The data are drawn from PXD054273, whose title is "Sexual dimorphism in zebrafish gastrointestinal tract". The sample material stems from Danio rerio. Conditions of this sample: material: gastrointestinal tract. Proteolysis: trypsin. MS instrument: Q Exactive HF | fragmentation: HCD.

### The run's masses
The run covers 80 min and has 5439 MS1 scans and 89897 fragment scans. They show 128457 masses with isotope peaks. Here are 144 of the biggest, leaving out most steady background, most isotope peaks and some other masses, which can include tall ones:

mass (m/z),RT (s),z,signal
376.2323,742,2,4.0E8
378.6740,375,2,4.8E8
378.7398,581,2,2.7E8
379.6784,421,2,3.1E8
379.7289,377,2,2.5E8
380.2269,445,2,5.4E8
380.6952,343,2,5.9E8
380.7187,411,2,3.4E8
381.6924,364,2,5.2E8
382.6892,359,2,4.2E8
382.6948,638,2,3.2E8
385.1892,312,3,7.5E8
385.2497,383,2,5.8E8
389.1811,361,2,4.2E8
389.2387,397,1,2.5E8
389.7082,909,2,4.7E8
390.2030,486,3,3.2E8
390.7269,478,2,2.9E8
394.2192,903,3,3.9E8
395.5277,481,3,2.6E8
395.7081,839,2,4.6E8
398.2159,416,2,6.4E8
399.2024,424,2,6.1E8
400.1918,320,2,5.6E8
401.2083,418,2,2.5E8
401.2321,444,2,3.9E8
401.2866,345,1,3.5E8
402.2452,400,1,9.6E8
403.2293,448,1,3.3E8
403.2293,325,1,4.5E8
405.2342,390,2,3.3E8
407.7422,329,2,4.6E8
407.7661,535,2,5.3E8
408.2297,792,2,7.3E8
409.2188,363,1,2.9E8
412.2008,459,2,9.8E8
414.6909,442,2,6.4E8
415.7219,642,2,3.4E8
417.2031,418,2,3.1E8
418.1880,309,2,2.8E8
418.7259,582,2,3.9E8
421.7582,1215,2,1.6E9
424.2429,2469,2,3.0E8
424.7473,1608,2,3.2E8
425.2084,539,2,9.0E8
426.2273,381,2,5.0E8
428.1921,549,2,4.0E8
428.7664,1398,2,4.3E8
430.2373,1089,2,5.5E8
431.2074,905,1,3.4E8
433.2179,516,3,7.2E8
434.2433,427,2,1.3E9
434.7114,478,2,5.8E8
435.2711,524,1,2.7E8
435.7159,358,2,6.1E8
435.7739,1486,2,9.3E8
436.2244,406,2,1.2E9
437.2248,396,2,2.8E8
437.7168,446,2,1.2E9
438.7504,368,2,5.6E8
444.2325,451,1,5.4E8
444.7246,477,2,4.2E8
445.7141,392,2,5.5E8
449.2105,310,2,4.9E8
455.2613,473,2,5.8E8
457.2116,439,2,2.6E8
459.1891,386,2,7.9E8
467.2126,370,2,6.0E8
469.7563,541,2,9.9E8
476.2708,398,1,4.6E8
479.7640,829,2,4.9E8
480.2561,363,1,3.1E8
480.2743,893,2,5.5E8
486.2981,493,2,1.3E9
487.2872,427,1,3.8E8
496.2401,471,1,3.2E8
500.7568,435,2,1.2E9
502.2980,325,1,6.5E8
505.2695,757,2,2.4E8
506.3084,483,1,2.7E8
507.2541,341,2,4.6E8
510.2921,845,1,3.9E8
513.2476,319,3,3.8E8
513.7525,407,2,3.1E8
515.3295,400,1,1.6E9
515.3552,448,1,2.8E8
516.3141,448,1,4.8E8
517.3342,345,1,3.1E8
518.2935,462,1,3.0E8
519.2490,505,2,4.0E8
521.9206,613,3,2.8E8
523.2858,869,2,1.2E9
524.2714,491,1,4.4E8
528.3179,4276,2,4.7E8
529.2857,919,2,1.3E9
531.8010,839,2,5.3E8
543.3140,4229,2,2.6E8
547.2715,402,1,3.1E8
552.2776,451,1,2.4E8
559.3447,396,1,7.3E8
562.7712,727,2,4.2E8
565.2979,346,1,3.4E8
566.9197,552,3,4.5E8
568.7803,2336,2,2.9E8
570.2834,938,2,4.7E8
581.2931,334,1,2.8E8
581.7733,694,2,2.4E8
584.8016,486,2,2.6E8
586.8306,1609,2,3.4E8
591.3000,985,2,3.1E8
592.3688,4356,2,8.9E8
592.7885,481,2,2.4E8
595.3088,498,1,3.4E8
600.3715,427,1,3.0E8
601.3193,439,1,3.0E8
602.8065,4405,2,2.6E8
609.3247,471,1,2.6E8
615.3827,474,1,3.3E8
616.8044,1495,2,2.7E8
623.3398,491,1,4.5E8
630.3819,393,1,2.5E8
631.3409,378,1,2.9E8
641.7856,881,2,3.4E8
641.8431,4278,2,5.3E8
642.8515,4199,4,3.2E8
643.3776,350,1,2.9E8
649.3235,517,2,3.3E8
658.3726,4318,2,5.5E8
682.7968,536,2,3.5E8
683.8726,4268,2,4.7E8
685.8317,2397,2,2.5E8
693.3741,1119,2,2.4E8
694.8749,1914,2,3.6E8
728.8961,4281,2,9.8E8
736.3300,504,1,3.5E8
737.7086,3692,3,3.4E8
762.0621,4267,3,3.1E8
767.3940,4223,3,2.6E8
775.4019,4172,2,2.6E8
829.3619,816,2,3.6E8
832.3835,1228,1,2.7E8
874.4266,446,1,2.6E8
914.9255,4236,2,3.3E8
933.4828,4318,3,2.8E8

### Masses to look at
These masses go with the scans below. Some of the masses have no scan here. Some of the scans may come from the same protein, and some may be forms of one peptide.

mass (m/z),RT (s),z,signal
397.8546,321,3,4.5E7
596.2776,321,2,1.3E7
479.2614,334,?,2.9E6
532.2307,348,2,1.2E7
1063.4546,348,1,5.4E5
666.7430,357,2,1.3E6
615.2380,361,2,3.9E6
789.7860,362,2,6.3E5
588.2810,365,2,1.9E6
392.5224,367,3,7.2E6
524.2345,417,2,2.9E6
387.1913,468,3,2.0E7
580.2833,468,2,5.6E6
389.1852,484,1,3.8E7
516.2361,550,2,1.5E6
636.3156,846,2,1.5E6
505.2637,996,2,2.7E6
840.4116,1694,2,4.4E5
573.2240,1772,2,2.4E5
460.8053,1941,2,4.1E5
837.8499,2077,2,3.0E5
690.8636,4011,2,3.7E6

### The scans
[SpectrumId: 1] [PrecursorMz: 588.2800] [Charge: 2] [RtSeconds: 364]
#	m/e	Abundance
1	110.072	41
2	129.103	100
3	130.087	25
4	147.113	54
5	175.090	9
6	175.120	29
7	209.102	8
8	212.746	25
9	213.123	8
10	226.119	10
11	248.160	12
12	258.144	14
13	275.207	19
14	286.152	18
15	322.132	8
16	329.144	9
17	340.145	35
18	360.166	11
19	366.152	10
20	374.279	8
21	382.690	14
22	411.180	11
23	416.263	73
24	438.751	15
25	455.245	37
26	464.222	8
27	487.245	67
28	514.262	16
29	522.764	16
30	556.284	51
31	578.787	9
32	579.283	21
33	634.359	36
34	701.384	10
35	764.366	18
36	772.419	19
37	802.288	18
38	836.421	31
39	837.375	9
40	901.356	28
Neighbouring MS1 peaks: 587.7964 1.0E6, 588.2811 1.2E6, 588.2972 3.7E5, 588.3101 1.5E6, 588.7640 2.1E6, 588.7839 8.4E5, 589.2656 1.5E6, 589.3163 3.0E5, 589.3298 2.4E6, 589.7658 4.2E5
Sequence: MAHAM(ox)DEVKK
Reliability: high
Protein: KH domain-containing, RNA-binding, signal transduction-associated protein 1 (khdrbs1a, Q6NW56)
Peak identities: {"Imm-H": 110.07, "y1-18": 129.10, "y1-17": 130.09, "y1": 147.11, "a2": 175.09, "int AH": 209.10, "y2": 275.21, "b3-18": 322.13, "b3": 340.15, "y3": 374.28, "b4": 411.18, "y8-64^2": 455.25, "y8^2": 487.25, "y9^2": 522.76, "precursor-64^2": 556.28, "precursor-18^2": 579.28, "y6-64": 701.38, "y7-64": 772.42, "b7": 802.29, "y7": 836.42, "b8": 901.36}

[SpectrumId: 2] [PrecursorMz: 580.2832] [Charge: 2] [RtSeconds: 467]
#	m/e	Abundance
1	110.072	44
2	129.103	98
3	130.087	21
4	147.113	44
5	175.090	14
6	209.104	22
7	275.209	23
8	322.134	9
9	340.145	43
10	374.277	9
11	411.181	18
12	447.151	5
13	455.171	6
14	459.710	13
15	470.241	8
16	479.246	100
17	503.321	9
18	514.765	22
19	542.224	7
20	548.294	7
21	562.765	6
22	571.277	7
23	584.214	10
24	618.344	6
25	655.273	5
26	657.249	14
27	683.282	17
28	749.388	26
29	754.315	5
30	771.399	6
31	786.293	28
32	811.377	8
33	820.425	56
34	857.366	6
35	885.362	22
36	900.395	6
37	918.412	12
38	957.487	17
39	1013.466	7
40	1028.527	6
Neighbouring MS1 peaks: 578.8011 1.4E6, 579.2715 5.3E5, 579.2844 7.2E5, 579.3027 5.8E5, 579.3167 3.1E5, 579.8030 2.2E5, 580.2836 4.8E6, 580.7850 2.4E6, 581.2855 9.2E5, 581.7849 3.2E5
Against scan 1, the neutral mass is about 15.99 Da lighter. The peaks in common include that scan's b3, b4, y1, y2 and y3. Moved by the same mass, divided by the ion's charge: that scan's b7 to 786.29, b8 to 885.36, y7 to 820.43, y8^2 to 479.25, y9^2 to 514.77.
Sequence: MAHAMDEVKK
Reliability: high
Protein: KH domain-containing, RNA-binding, signal transduction-associated protein 1 (khdrbs1a, Q6NW56)
Peak identities: {"Imm-H": 110.07, "y1-18": 129.10, "y1-17": 130.09, "y1": 147.11, "a2": 175.09, "int AH": 209.10, "y2": 275.21, "b3-18": 322.13, "b3": 340.15, "y3": 374.28, "b4": 411.18, "int HAMD": 455.17, "y8-18^2": 470.24, "y8^2": 479.25, "y4": 503.32, "y9^2": 514.77, "b5": 542.22, "precursor-18^2": 571.28, "y5": 618.34, "b6": 657.25, "y6": 749.39, "b7": 786.29, "y7": 820.43, "a8": 857.37, "b8": 885.36, "y8": 957.49, "b9": 1013.47, "y9": 1028.53}

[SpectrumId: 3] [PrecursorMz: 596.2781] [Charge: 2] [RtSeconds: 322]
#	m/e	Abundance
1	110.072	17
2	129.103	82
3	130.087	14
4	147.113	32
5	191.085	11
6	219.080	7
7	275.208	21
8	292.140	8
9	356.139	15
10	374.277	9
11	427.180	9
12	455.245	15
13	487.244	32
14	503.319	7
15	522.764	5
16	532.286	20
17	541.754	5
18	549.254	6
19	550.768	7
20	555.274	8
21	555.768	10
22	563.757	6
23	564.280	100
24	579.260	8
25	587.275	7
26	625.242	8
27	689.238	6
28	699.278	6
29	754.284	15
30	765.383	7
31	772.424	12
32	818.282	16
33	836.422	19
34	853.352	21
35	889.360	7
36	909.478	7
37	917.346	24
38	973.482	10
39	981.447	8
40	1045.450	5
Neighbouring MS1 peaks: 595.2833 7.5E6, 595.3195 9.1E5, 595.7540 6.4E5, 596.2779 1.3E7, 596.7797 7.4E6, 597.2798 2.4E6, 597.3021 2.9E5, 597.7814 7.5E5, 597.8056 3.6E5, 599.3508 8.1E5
Compared with scan 1, this peptide measures about 16.00 Da heavier. Recurring here: that scan's y1, y2, y3, y7, y8^2 and y9^2. Shifted by that mass: that scan's b3 to 356.14, b4 to 427.18, b7 to 818.28, b8 to 917.35.
Sequence: M(ox)AHAM(ox)DEVKK
Reliability: high
Protein: KH domain-containing, RNA-binding, signal transduction-associated protein 1 (khdrbs1a, Q6NW56)
Peak identities: {"Imm-H": 110.07, "y1-18": 129.10, "y1-17": 130.09, "y1": 147.11, "a2": 191.09, "b2": 219.08, "y2": 275.21, "b3-64": 292.14, "b3": 356.14, "y3": 374.28, "b4": 427.18, "y8-64^2": 455.25, "y8^2": 487.24, "y4": 503.32, "y9^2": 522.76, "precursor-64^2": 564.28, "precursor-18^2": 587.28, "b6-64": 625.24, "b6": 689.24, "b7-64": 754.28, "y6": 765.38, "y7-64": 772.42, "b7": 818.28, "y7": 836.42, "b8-64": 853.35, "a8": 889.36, "y8-64": 909.48, "b8": 917.35, "y8": 973.48, "b9-64": 981.45, "b9": 1045.45}

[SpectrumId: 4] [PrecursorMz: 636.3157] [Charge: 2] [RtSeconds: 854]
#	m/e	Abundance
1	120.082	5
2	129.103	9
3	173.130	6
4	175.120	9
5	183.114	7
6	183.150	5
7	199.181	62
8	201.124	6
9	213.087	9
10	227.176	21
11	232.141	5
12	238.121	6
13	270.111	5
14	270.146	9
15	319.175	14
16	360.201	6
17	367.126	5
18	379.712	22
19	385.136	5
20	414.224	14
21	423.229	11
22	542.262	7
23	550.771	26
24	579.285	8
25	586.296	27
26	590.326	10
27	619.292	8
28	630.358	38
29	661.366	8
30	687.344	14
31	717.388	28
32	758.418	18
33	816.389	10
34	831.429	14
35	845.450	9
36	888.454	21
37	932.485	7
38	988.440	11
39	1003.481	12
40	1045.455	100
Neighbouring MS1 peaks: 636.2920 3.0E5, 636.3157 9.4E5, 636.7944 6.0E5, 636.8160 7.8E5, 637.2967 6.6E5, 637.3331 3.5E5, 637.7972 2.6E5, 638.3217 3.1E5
Sequence: LIGGDETPEGQR
Reliability: high
Protein: UDP-glucose 6-dehydrogenase (ugdh, A8WGP7)
Peak identities: {"y1": 175.12, "a2": 199.18, "b2": 227.18, "y3": 360.20, "y5": 586.30, "y6": 687.34, "y7": 816.39, "y9": 988.44, "y10": 1045.46}

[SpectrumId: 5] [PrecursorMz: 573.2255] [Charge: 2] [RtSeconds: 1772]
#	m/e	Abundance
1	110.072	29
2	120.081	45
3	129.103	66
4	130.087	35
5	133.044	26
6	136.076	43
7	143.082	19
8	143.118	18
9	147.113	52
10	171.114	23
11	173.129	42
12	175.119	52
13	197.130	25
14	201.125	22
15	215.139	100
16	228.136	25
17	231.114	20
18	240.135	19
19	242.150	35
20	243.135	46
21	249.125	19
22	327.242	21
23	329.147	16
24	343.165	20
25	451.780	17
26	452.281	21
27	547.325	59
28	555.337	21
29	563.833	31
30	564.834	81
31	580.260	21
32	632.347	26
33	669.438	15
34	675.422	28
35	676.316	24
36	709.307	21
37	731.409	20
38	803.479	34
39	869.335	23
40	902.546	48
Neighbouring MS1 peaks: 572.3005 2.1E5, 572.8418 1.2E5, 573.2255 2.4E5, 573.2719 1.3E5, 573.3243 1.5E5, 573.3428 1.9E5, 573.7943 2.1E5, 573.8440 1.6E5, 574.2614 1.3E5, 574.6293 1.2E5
Sequence: EFC(cam)ESC(cam)WK
Reliability: medium
Protein: Tuberin (tsc2, A0A8M9PW15), if the peptide is right
Peak identities: {"Imm-F": 120.08, "y1-18": 129.10, "y1-17": 130.09, "Imm-C(cam)": 133.04, "y1": 147.11, "a2": 249.13, "y4": 580.26, "y5": 709.31, "y6": 869.34}

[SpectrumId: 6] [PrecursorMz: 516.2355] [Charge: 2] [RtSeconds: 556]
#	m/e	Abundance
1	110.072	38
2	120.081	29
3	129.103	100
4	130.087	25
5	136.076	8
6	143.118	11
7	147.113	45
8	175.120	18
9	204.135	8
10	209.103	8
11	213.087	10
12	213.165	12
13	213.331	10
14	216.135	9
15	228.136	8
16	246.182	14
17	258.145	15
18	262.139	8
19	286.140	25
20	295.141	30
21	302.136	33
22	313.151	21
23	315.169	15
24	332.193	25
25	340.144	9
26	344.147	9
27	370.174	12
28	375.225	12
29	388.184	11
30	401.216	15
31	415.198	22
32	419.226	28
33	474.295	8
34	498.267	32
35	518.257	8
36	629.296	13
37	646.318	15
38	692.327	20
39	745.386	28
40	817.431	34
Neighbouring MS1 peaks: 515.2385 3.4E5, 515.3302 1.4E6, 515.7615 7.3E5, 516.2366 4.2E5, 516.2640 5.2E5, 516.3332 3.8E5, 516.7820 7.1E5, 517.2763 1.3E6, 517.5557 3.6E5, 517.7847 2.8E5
Relative to scan 2, the neutral mass is about 128.10 Da lighter. Shared peaks include that scan's b3 and y1. Shifted by that mass, divided by the ion's charge: that scan's y3 to 246.18 (y2 here), y4 to 375.23 (y3 here), y7 to 692.33 (y6 here), y8^2 to 415.20 (y7^2 here).
Sequence: MAHAMDEVK
Reliability: high
Protein: KH domain-containing, RNA-binding, signal transduction-associated protein 1 (khdrbs1a, Q6NW56)
Peak identities: {"Imm-H": 110.07, "y1-18": 129.10, "y1-17": 130.09, "y1": 147.11, "y2": 246.18, "b3": 340.14, "int DEV": 344.15, "y3": 375.23, "y7^2": 415.20, "y6": 692.33}

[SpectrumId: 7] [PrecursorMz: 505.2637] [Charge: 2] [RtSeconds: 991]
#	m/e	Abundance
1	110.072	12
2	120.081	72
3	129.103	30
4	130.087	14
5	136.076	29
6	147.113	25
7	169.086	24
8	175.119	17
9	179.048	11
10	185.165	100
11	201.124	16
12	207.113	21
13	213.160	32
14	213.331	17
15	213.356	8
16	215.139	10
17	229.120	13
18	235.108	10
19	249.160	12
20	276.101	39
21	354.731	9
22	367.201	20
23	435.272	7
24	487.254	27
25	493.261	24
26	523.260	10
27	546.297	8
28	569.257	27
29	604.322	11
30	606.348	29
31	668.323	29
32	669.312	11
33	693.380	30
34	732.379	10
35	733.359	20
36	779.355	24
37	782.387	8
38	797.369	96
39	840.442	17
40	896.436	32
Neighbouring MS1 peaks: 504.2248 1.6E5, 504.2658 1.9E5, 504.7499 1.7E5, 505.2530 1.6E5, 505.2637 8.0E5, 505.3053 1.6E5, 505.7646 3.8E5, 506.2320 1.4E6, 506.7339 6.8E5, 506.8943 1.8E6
Sequence: IVEVSDGYK
Reliability: high
Protein: UDP-glucose 6-dehydrogenase (ugdh, A8WGP7)
Peak identities: {"y1-18": 129.10, "y1-17": 130.09, "Imm-Y": 136.08, "y1": 147.11, "a2": 185.17, "int VE-28": 201.12, "b2": 213.16, "int VE": 229.12, "y3": 367.20, "y5": 569.26, "y6": 668.32, "y7-18": 779.36, "y7": 797.37, "y8": 896.44}

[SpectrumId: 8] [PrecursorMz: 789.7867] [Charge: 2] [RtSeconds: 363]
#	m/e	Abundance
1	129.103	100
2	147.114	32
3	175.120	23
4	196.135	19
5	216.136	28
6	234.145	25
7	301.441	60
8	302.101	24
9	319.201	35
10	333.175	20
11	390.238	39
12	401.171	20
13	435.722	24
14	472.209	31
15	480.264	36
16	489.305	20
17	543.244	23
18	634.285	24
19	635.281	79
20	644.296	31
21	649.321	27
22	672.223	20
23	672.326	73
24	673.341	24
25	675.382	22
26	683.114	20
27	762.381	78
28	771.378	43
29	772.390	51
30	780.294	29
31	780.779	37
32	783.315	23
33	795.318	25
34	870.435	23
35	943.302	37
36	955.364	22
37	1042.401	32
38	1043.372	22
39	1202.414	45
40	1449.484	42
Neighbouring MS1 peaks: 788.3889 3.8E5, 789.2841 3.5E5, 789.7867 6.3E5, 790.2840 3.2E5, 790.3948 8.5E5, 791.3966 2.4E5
Sequence: KSC(cam)C(cam)SC(cam)C(cam)PSGC(cam)SK as its M+1 isotope
Reliability: high
Protein: Metallothionein-2 (mt2, Q7ZSY6) (or a close relative)
Peak identities: {"y1-18": 129.10, "y1": 147.11, "b2": 216.14, "y2": 234.15, "y6": 635.28, "precursor-18^2": 780.29, "precursor-17^2": 780.78, "y7": 795.32, "b7": 943.30, "y8": 955.36, "y10": 1202.41, "y12": 1449.48}

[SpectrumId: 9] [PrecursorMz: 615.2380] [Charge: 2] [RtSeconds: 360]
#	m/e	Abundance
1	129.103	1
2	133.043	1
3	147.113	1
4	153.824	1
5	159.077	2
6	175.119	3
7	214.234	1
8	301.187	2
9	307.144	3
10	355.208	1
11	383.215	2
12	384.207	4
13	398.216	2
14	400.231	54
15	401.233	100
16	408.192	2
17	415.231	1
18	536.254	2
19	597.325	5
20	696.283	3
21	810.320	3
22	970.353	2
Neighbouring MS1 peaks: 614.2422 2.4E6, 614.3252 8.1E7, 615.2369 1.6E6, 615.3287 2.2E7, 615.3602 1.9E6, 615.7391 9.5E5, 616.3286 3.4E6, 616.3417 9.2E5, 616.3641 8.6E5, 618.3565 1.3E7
Sequence: TGTC(cam)NC(cam)GATC(cam)K
Reliability: fairly high
Protein: Metallothionein-2 (mt2, Q7ZSY6)
Peak identities: {"y1-18": 129.10, "Imm-C(cam)": 133.04, "y1": 147.11, "b2": 159.08, "y2": 307.14, "y3": 408.19, "y5": 536.25, "y6": 696.28, "y7": 810.32, "y8": 970.35}

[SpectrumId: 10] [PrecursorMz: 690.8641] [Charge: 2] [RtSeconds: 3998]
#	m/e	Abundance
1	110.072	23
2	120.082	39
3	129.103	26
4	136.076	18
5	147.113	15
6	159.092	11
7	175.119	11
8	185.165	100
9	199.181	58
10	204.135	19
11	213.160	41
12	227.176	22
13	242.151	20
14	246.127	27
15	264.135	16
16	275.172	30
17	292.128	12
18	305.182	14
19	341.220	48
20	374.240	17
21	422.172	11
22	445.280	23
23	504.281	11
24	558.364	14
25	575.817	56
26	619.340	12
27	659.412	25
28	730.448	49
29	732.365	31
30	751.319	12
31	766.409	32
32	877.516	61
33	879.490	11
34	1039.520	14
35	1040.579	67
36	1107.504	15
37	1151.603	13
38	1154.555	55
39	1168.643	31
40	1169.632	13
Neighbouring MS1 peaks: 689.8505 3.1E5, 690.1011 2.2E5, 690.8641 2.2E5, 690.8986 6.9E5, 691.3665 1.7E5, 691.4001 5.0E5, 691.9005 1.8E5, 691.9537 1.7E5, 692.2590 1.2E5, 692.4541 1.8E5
Sequence: IIDC(cam)LFNTVTGK
Reliability: high
Protein: UDP-glucose 6-dehydrogenase (ugdh, A8WGP7)
Peak identities: {"Imm-F": 120.08, "y1-18": 129.10, "y1": 147.11, "a2": 199.18, "y2": 204.14, "b2": 227.18, "y3": 305.18, "y6": 619.34, "y7": 766.41, "y8": 879.49, "y9": 1039.52, "y10": 1154.56}
Probable co-eluting peptide: VIQYFATIAVAGK (2+), giving b2 213.16, y3 275.17, b3 341.22, y4 374.24, y5 445.28, b4 504.28, y6 558.36, y7 659.41, y8 730.45, y9 877.52, y10 1040.58, y11 1168.64

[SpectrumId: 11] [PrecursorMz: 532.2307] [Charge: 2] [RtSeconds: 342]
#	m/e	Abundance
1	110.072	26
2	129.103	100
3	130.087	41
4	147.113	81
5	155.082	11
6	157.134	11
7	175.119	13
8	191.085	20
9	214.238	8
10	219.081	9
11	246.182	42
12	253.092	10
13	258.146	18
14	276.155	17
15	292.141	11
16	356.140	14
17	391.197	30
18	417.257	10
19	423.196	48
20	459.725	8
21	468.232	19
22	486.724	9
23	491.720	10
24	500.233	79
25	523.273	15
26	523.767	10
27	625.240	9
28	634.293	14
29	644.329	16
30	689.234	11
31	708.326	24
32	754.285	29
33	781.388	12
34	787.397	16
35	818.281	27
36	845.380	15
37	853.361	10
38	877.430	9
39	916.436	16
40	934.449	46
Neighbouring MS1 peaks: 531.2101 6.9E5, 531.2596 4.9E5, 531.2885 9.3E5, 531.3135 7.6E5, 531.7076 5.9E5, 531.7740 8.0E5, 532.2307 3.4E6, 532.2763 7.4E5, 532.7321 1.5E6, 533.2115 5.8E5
Against scan 3, this peptide measures about 128.09 Da lighter. Shared peaks include scan 3's b2, b3, b6, b7 and y1. Shifted by that mass, divided by the ion's charge: that scan's y3 to 246.18 (y2 here), y7 to 708.33 (y6 here), y8 to 845.38 (y7 here), y8^2 to 423.20 (y7^2 here).
Sequence: M(ox)AHAM(ox)DEVK
Reliability: high
Protein: KH domain-containing, RNA-binding, signal transduction-associated protein 1 (khdrbs1a, Q6NW56)
Peak identities: {"Imm-H": 110.07, "y1-18": 129.10, "y1-17": 130.09, "y1": 147.11, "b2-64": 155.08, "a2": 191.09, "b2": 219.08, "y2": 246.18, "b3-64": 292.14, "b3": 356.14, "y7-64^2": 391.20, "y7^2": 423.20, "precursor-64^2": 500.23, "b6-64": 625.24, "y6-64": 644.33, "b6": 689.23, "y6": 708.33, "b7-64": 754.29, "y7-64": 781.39, "b7": 818.28, "y7": 845.38}
Probable co-eluting peptide: KGGGSGTLEEK (2+), giving y2 276.16, b9 787.40, y9 877.43, b10 916.44, y10 934.45

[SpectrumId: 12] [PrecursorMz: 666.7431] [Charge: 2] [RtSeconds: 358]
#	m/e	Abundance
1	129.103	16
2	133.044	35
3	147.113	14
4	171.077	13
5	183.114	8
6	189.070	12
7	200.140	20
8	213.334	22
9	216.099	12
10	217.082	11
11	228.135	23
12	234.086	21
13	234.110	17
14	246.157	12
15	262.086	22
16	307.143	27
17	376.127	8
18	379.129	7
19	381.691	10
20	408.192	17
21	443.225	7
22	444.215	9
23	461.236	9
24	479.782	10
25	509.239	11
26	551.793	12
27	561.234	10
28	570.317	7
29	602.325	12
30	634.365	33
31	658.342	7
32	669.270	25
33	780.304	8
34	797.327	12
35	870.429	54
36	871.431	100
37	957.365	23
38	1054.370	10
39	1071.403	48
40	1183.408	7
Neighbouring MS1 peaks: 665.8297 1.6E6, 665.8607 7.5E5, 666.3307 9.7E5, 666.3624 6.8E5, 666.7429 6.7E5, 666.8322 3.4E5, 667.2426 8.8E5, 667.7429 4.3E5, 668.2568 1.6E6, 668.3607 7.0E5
Sequence: C(cam)TNC(cam)QC(cam)TTC(cam)K
Reliability: high
Protein: Metallothionein-2 (mt2, Q7ZSY6) (or a close relative)
Peak identities: {"y1-18": 129.10, "a1": 133.04, "y1": 147.11, "b2": 262.09, "y2": 307.14, "b3": 376.13, "y3": 408.19, "y4": 509.24, "y5": 669.27, "y6-17": 780.30, "y6": 797.33, "y7": 957.37, "y8-17": 1054.37, "y8": 1071.40}

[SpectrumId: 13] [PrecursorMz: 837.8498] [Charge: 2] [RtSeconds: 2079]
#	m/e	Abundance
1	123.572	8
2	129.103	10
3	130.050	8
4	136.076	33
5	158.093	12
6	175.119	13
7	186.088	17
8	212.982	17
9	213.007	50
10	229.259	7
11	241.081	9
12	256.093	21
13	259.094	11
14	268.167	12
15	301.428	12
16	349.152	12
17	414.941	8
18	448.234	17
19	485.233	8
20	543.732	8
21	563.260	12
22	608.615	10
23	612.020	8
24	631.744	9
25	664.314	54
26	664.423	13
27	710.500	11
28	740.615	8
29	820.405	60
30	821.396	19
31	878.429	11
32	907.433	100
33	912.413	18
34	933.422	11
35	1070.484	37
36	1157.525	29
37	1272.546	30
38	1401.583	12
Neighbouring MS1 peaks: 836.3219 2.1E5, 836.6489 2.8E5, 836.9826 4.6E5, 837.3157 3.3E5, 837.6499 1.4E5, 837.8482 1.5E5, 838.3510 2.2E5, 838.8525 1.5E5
Sequence: GSEEDSYSGVTDC(cam)IR
Reliability: high
Protein: Mitochondrial glutamate carrier 1 (slc25a22a, A0AC58IWX0)
Peak identities: {"Imm-Y": 136.08, "y1-17": 158.09, "y1": 175.12, "int EE-18": 241.08, "b3-18": 256.09, "int EE": 259.09, "y3": 448.23, "y4": 563.26, "y5": 664.31, "y7": 820.41, "y8": 907.43, "y9": 1070.48, "y10": 1157.53, "y11": 1272.55, "y12": 1401.58}

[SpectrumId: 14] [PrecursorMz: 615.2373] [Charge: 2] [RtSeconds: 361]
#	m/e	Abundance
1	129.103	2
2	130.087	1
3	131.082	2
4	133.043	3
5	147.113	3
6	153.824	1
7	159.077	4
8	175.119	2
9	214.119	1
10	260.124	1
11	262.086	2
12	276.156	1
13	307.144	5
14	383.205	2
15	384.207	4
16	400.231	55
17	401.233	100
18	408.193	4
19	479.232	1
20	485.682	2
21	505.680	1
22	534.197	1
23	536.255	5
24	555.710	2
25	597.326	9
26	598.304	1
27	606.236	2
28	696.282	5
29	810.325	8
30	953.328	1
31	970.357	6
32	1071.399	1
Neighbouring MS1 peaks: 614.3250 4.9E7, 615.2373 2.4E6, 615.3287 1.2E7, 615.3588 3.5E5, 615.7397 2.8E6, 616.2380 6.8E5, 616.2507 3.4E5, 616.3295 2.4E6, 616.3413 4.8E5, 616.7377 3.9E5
Same precursor as scan 9 and at about the same time. Recurring here: scan 9's b2, y1, y2, y3, y5, y6, y7 and y8.
Sequence: TGTC(cam)NC(cam)GATC(cam)K
Reliability: high
Protein: Metallothionein-2 (mt2, Q7ZSY6)
Peak identities: {"y1-18": 129.10, "y1-17": 130.09, "a2": 131.08, "Imm-C(cam)": 133.04, "y1": 147.11, "b2": 159.08, "b3": 260.12, "y2": 307.14, "y3": 408.19, "y4": 479.23, "y8^2": 485.68, "b5": 534.20, "y5": 536.26, "y10-18^2": 555.71, "precursor-18^2": 606.24, "y6": 696.28, "y7": 810.33, "y8-17": 953.33, "y8": 970.36, "y9": 1071.40}

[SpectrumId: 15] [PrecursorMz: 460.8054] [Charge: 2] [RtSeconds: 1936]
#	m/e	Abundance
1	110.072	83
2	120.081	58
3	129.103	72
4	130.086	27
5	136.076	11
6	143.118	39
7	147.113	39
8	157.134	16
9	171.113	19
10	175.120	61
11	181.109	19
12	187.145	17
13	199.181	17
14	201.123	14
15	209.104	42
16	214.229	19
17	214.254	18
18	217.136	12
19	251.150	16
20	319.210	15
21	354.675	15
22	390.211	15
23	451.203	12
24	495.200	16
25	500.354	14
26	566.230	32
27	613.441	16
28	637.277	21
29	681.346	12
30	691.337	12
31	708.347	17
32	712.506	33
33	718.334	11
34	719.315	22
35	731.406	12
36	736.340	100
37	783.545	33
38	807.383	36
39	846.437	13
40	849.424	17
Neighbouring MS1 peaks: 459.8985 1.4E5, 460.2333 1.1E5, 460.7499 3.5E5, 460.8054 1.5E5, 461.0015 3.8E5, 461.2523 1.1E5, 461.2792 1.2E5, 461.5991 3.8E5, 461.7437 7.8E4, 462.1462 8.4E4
Sequence: HAVLVLLR
Reliability: high
Protein: Tuberin (tsc2, A0A8M9PW15)
Peak identities: {"Imm-H": 110.07, "y1": 175.12, "a2": 181.11, "b2": 209.10, "y4": 500.35, "y5": 613.44, "y6": 712.51, "y7": 783.55}

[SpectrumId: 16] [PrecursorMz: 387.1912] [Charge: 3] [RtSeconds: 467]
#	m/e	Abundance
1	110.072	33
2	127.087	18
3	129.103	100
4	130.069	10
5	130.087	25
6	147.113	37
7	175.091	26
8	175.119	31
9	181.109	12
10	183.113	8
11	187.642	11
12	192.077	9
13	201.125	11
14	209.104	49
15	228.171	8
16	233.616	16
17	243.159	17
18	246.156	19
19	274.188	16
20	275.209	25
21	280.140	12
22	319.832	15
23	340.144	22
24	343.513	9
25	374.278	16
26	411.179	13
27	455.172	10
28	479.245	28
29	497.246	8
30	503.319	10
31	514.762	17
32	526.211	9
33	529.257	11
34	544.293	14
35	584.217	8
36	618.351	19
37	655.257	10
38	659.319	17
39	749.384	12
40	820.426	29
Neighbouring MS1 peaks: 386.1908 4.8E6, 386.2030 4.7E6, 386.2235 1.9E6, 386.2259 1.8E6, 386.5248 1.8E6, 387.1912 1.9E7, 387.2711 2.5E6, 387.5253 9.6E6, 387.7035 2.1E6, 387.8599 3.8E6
Same neutral mass as scan 2, in a different charge state and at about the same time. Shared peaks include scan 2's y2, y3, y4, y5, y6, y7, y8^2 and y9^2.
Sequence: MAHAMDEVKK
Reliability: high
Protein: KH domain-containing, RNA-binding, signal transduction-associated protein 1 (khdrbs1a, Q6NW56)
Peak identities: {"Imm-H": 110.07, "y1-18": 129.10, "y1-17": 130.09, "y1": 147.11, "a2": 175.09, "int AH-28": 181.11, "y3^2": 187.64, "int AH": 209.10, "int VK": 228.17, "y4-18^2": 243.16, "y2": 275.21, "int AHA": 280.14, "y8^3": 319.83, "b3": 340.14, "y9^3": 343.51, "y3": 374.28, "b4": 411.18, "int HAMD": 455.17, "y8^2": 479.25, "y4": 503.32, "y9^2": 514.76, "y5": 618.35, "y6": 749.38, "y7": 820.43}

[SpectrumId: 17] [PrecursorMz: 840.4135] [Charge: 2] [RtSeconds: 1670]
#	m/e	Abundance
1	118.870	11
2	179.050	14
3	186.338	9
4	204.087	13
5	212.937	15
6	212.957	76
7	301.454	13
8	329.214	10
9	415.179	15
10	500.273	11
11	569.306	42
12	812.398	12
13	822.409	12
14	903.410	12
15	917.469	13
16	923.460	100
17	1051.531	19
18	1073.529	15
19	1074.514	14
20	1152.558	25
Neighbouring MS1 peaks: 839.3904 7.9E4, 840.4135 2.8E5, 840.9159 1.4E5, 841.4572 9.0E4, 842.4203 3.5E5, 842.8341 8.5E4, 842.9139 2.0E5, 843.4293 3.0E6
Sequence: AVEDLTQPEQPPEAR
Reliability: fairly high
Protein: Tuberin (tsc2, A0A8M9PW15)
Peak identities: {"b4": 415.18, "y5": 569.31, "y8": 923.46, "y9": 1051.53, "y10": 1152.56}

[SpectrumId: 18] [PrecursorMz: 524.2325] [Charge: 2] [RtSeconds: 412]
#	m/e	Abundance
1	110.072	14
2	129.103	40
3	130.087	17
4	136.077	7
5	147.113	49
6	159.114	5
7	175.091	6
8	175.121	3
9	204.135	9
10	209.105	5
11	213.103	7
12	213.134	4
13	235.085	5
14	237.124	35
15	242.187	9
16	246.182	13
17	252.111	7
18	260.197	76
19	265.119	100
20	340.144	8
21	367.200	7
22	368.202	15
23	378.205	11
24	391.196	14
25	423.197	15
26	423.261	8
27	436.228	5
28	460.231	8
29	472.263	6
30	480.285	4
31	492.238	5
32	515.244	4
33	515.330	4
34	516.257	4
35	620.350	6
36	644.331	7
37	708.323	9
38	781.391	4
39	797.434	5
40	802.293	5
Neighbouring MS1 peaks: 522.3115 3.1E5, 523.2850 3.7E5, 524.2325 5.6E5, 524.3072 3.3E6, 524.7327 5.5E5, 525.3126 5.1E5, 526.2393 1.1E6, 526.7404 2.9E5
Against scan 11, the neutral mass is about 16.00 Da lighter. Recurring here: scan 11's y1, y2, y6 and y7^2. Moved by the same mass: scan 11's b3 to 340.14, b7 to 802.29.
Sequence: MAHAM(ox)DEVK
Reliability: high
Protein: KH domain-containing, RNA-binding, signal transduction-associated protein 1 (khdrbs1a, Q6NW56)
Peak identities: {"Imm-H": 110.07, "y1-18": 129.10, "y1-17": 130.09, "y1": 147.11, "a2": 175.09, "y2": 246.18, "b3": 340.14, "y7-64^2": 391.20, "y7^2": 423.20, "precursor-64^2": 492.24, "y6-64": 644.33, "y6": 708.32, "y7-64": 781.39, "b7": 802.29}

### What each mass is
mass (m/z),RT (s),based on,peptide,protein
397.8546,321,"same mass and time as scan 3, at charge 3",M(ox)AHAM(ox)DEVKK,khdrbs1a
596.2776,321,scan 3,M(ox)AHAM(ox)DEVKK,khdrbs1a
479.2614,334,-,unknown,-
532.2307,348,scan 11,M(ox)AHAM(ox)DEVK,khdrbs1a
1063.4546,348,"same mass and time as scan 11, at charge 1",M(ox)AHAM(ox)DEVK,khdrbs1a
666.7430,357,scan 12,C(cam)TNC(cam)QC(cam)TTC(cam)K,mt2 (or a close relative)
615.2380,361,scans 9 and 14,TGTC(cam)NC(cam)GATC(cam)K,mt2
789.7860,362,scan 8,KSC(cam)C(cam)SC(cam)C(cam)PSGC(cam)SK as its M+1 isotope,mt2 (or a close relative)
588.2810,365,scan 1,MAHAM(ox)DEVKK,khdrbs1a
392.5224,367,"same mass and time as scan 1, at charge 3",MAHAM(ox)DEVKK,khdrbs1a
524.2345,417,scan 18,MAHAM(ox)DEVK,khdrbs1a
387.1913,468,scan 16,MAHAMDEVKK,khdrbs1a
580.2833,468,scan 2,MAHAMDEVKK,khdrbs1a
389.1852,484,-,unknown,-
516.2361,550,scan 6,MAHAMDEVK,khdrbs1a
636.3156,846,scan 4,LIGGDETPEGQR,ugdh
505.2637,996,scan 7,IVEVSDGYK,ugdh
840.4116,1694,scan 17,AVEDLTQPEQPPEAR,tsc2
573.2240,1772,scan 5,EFC(cam)ESC(cam)WK (uncertain),"tsc2, if the peptide is right"
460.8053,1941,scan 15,HAVLVLLR,tsc2
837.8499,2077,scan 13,GSEEDSYSGVTDC(cam)IR,slc25a22a
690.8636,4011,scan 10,IIDC(cam)LFNTVTGK,ugdh

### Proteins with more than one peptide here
- Scans 1, 2, 3, 6, 11, 16 and 18: 2 peptides of KH domain-containing, RNA-binding, signal transduction-associated protein 1 (khdrbs1a, Q6NW56). These scans cover residues 157-166 of its 370 residues.
- Scans 4, 7 and 10: 3 peptides of UDP-glucose 6-dehydrogenase (ugdh, A8WGP7). These scans cover residues 116-124, 179-190 and 318-329 of its 493 residues.
- Scans 8, 9, 12 and 14: 3 peptides of Metallothionein-2 (mt2, Q7ZSY6). These scans cover residues 9-42 of its 60 residues. 2 of the peptides could also come from a close relative.
- Scans 15 and 17: 2 peptides of Tuberin (tsc2, A0A8M9PW15). These scans cover residues 83-105 of its 1841 residues. Scan 5 may belong here too.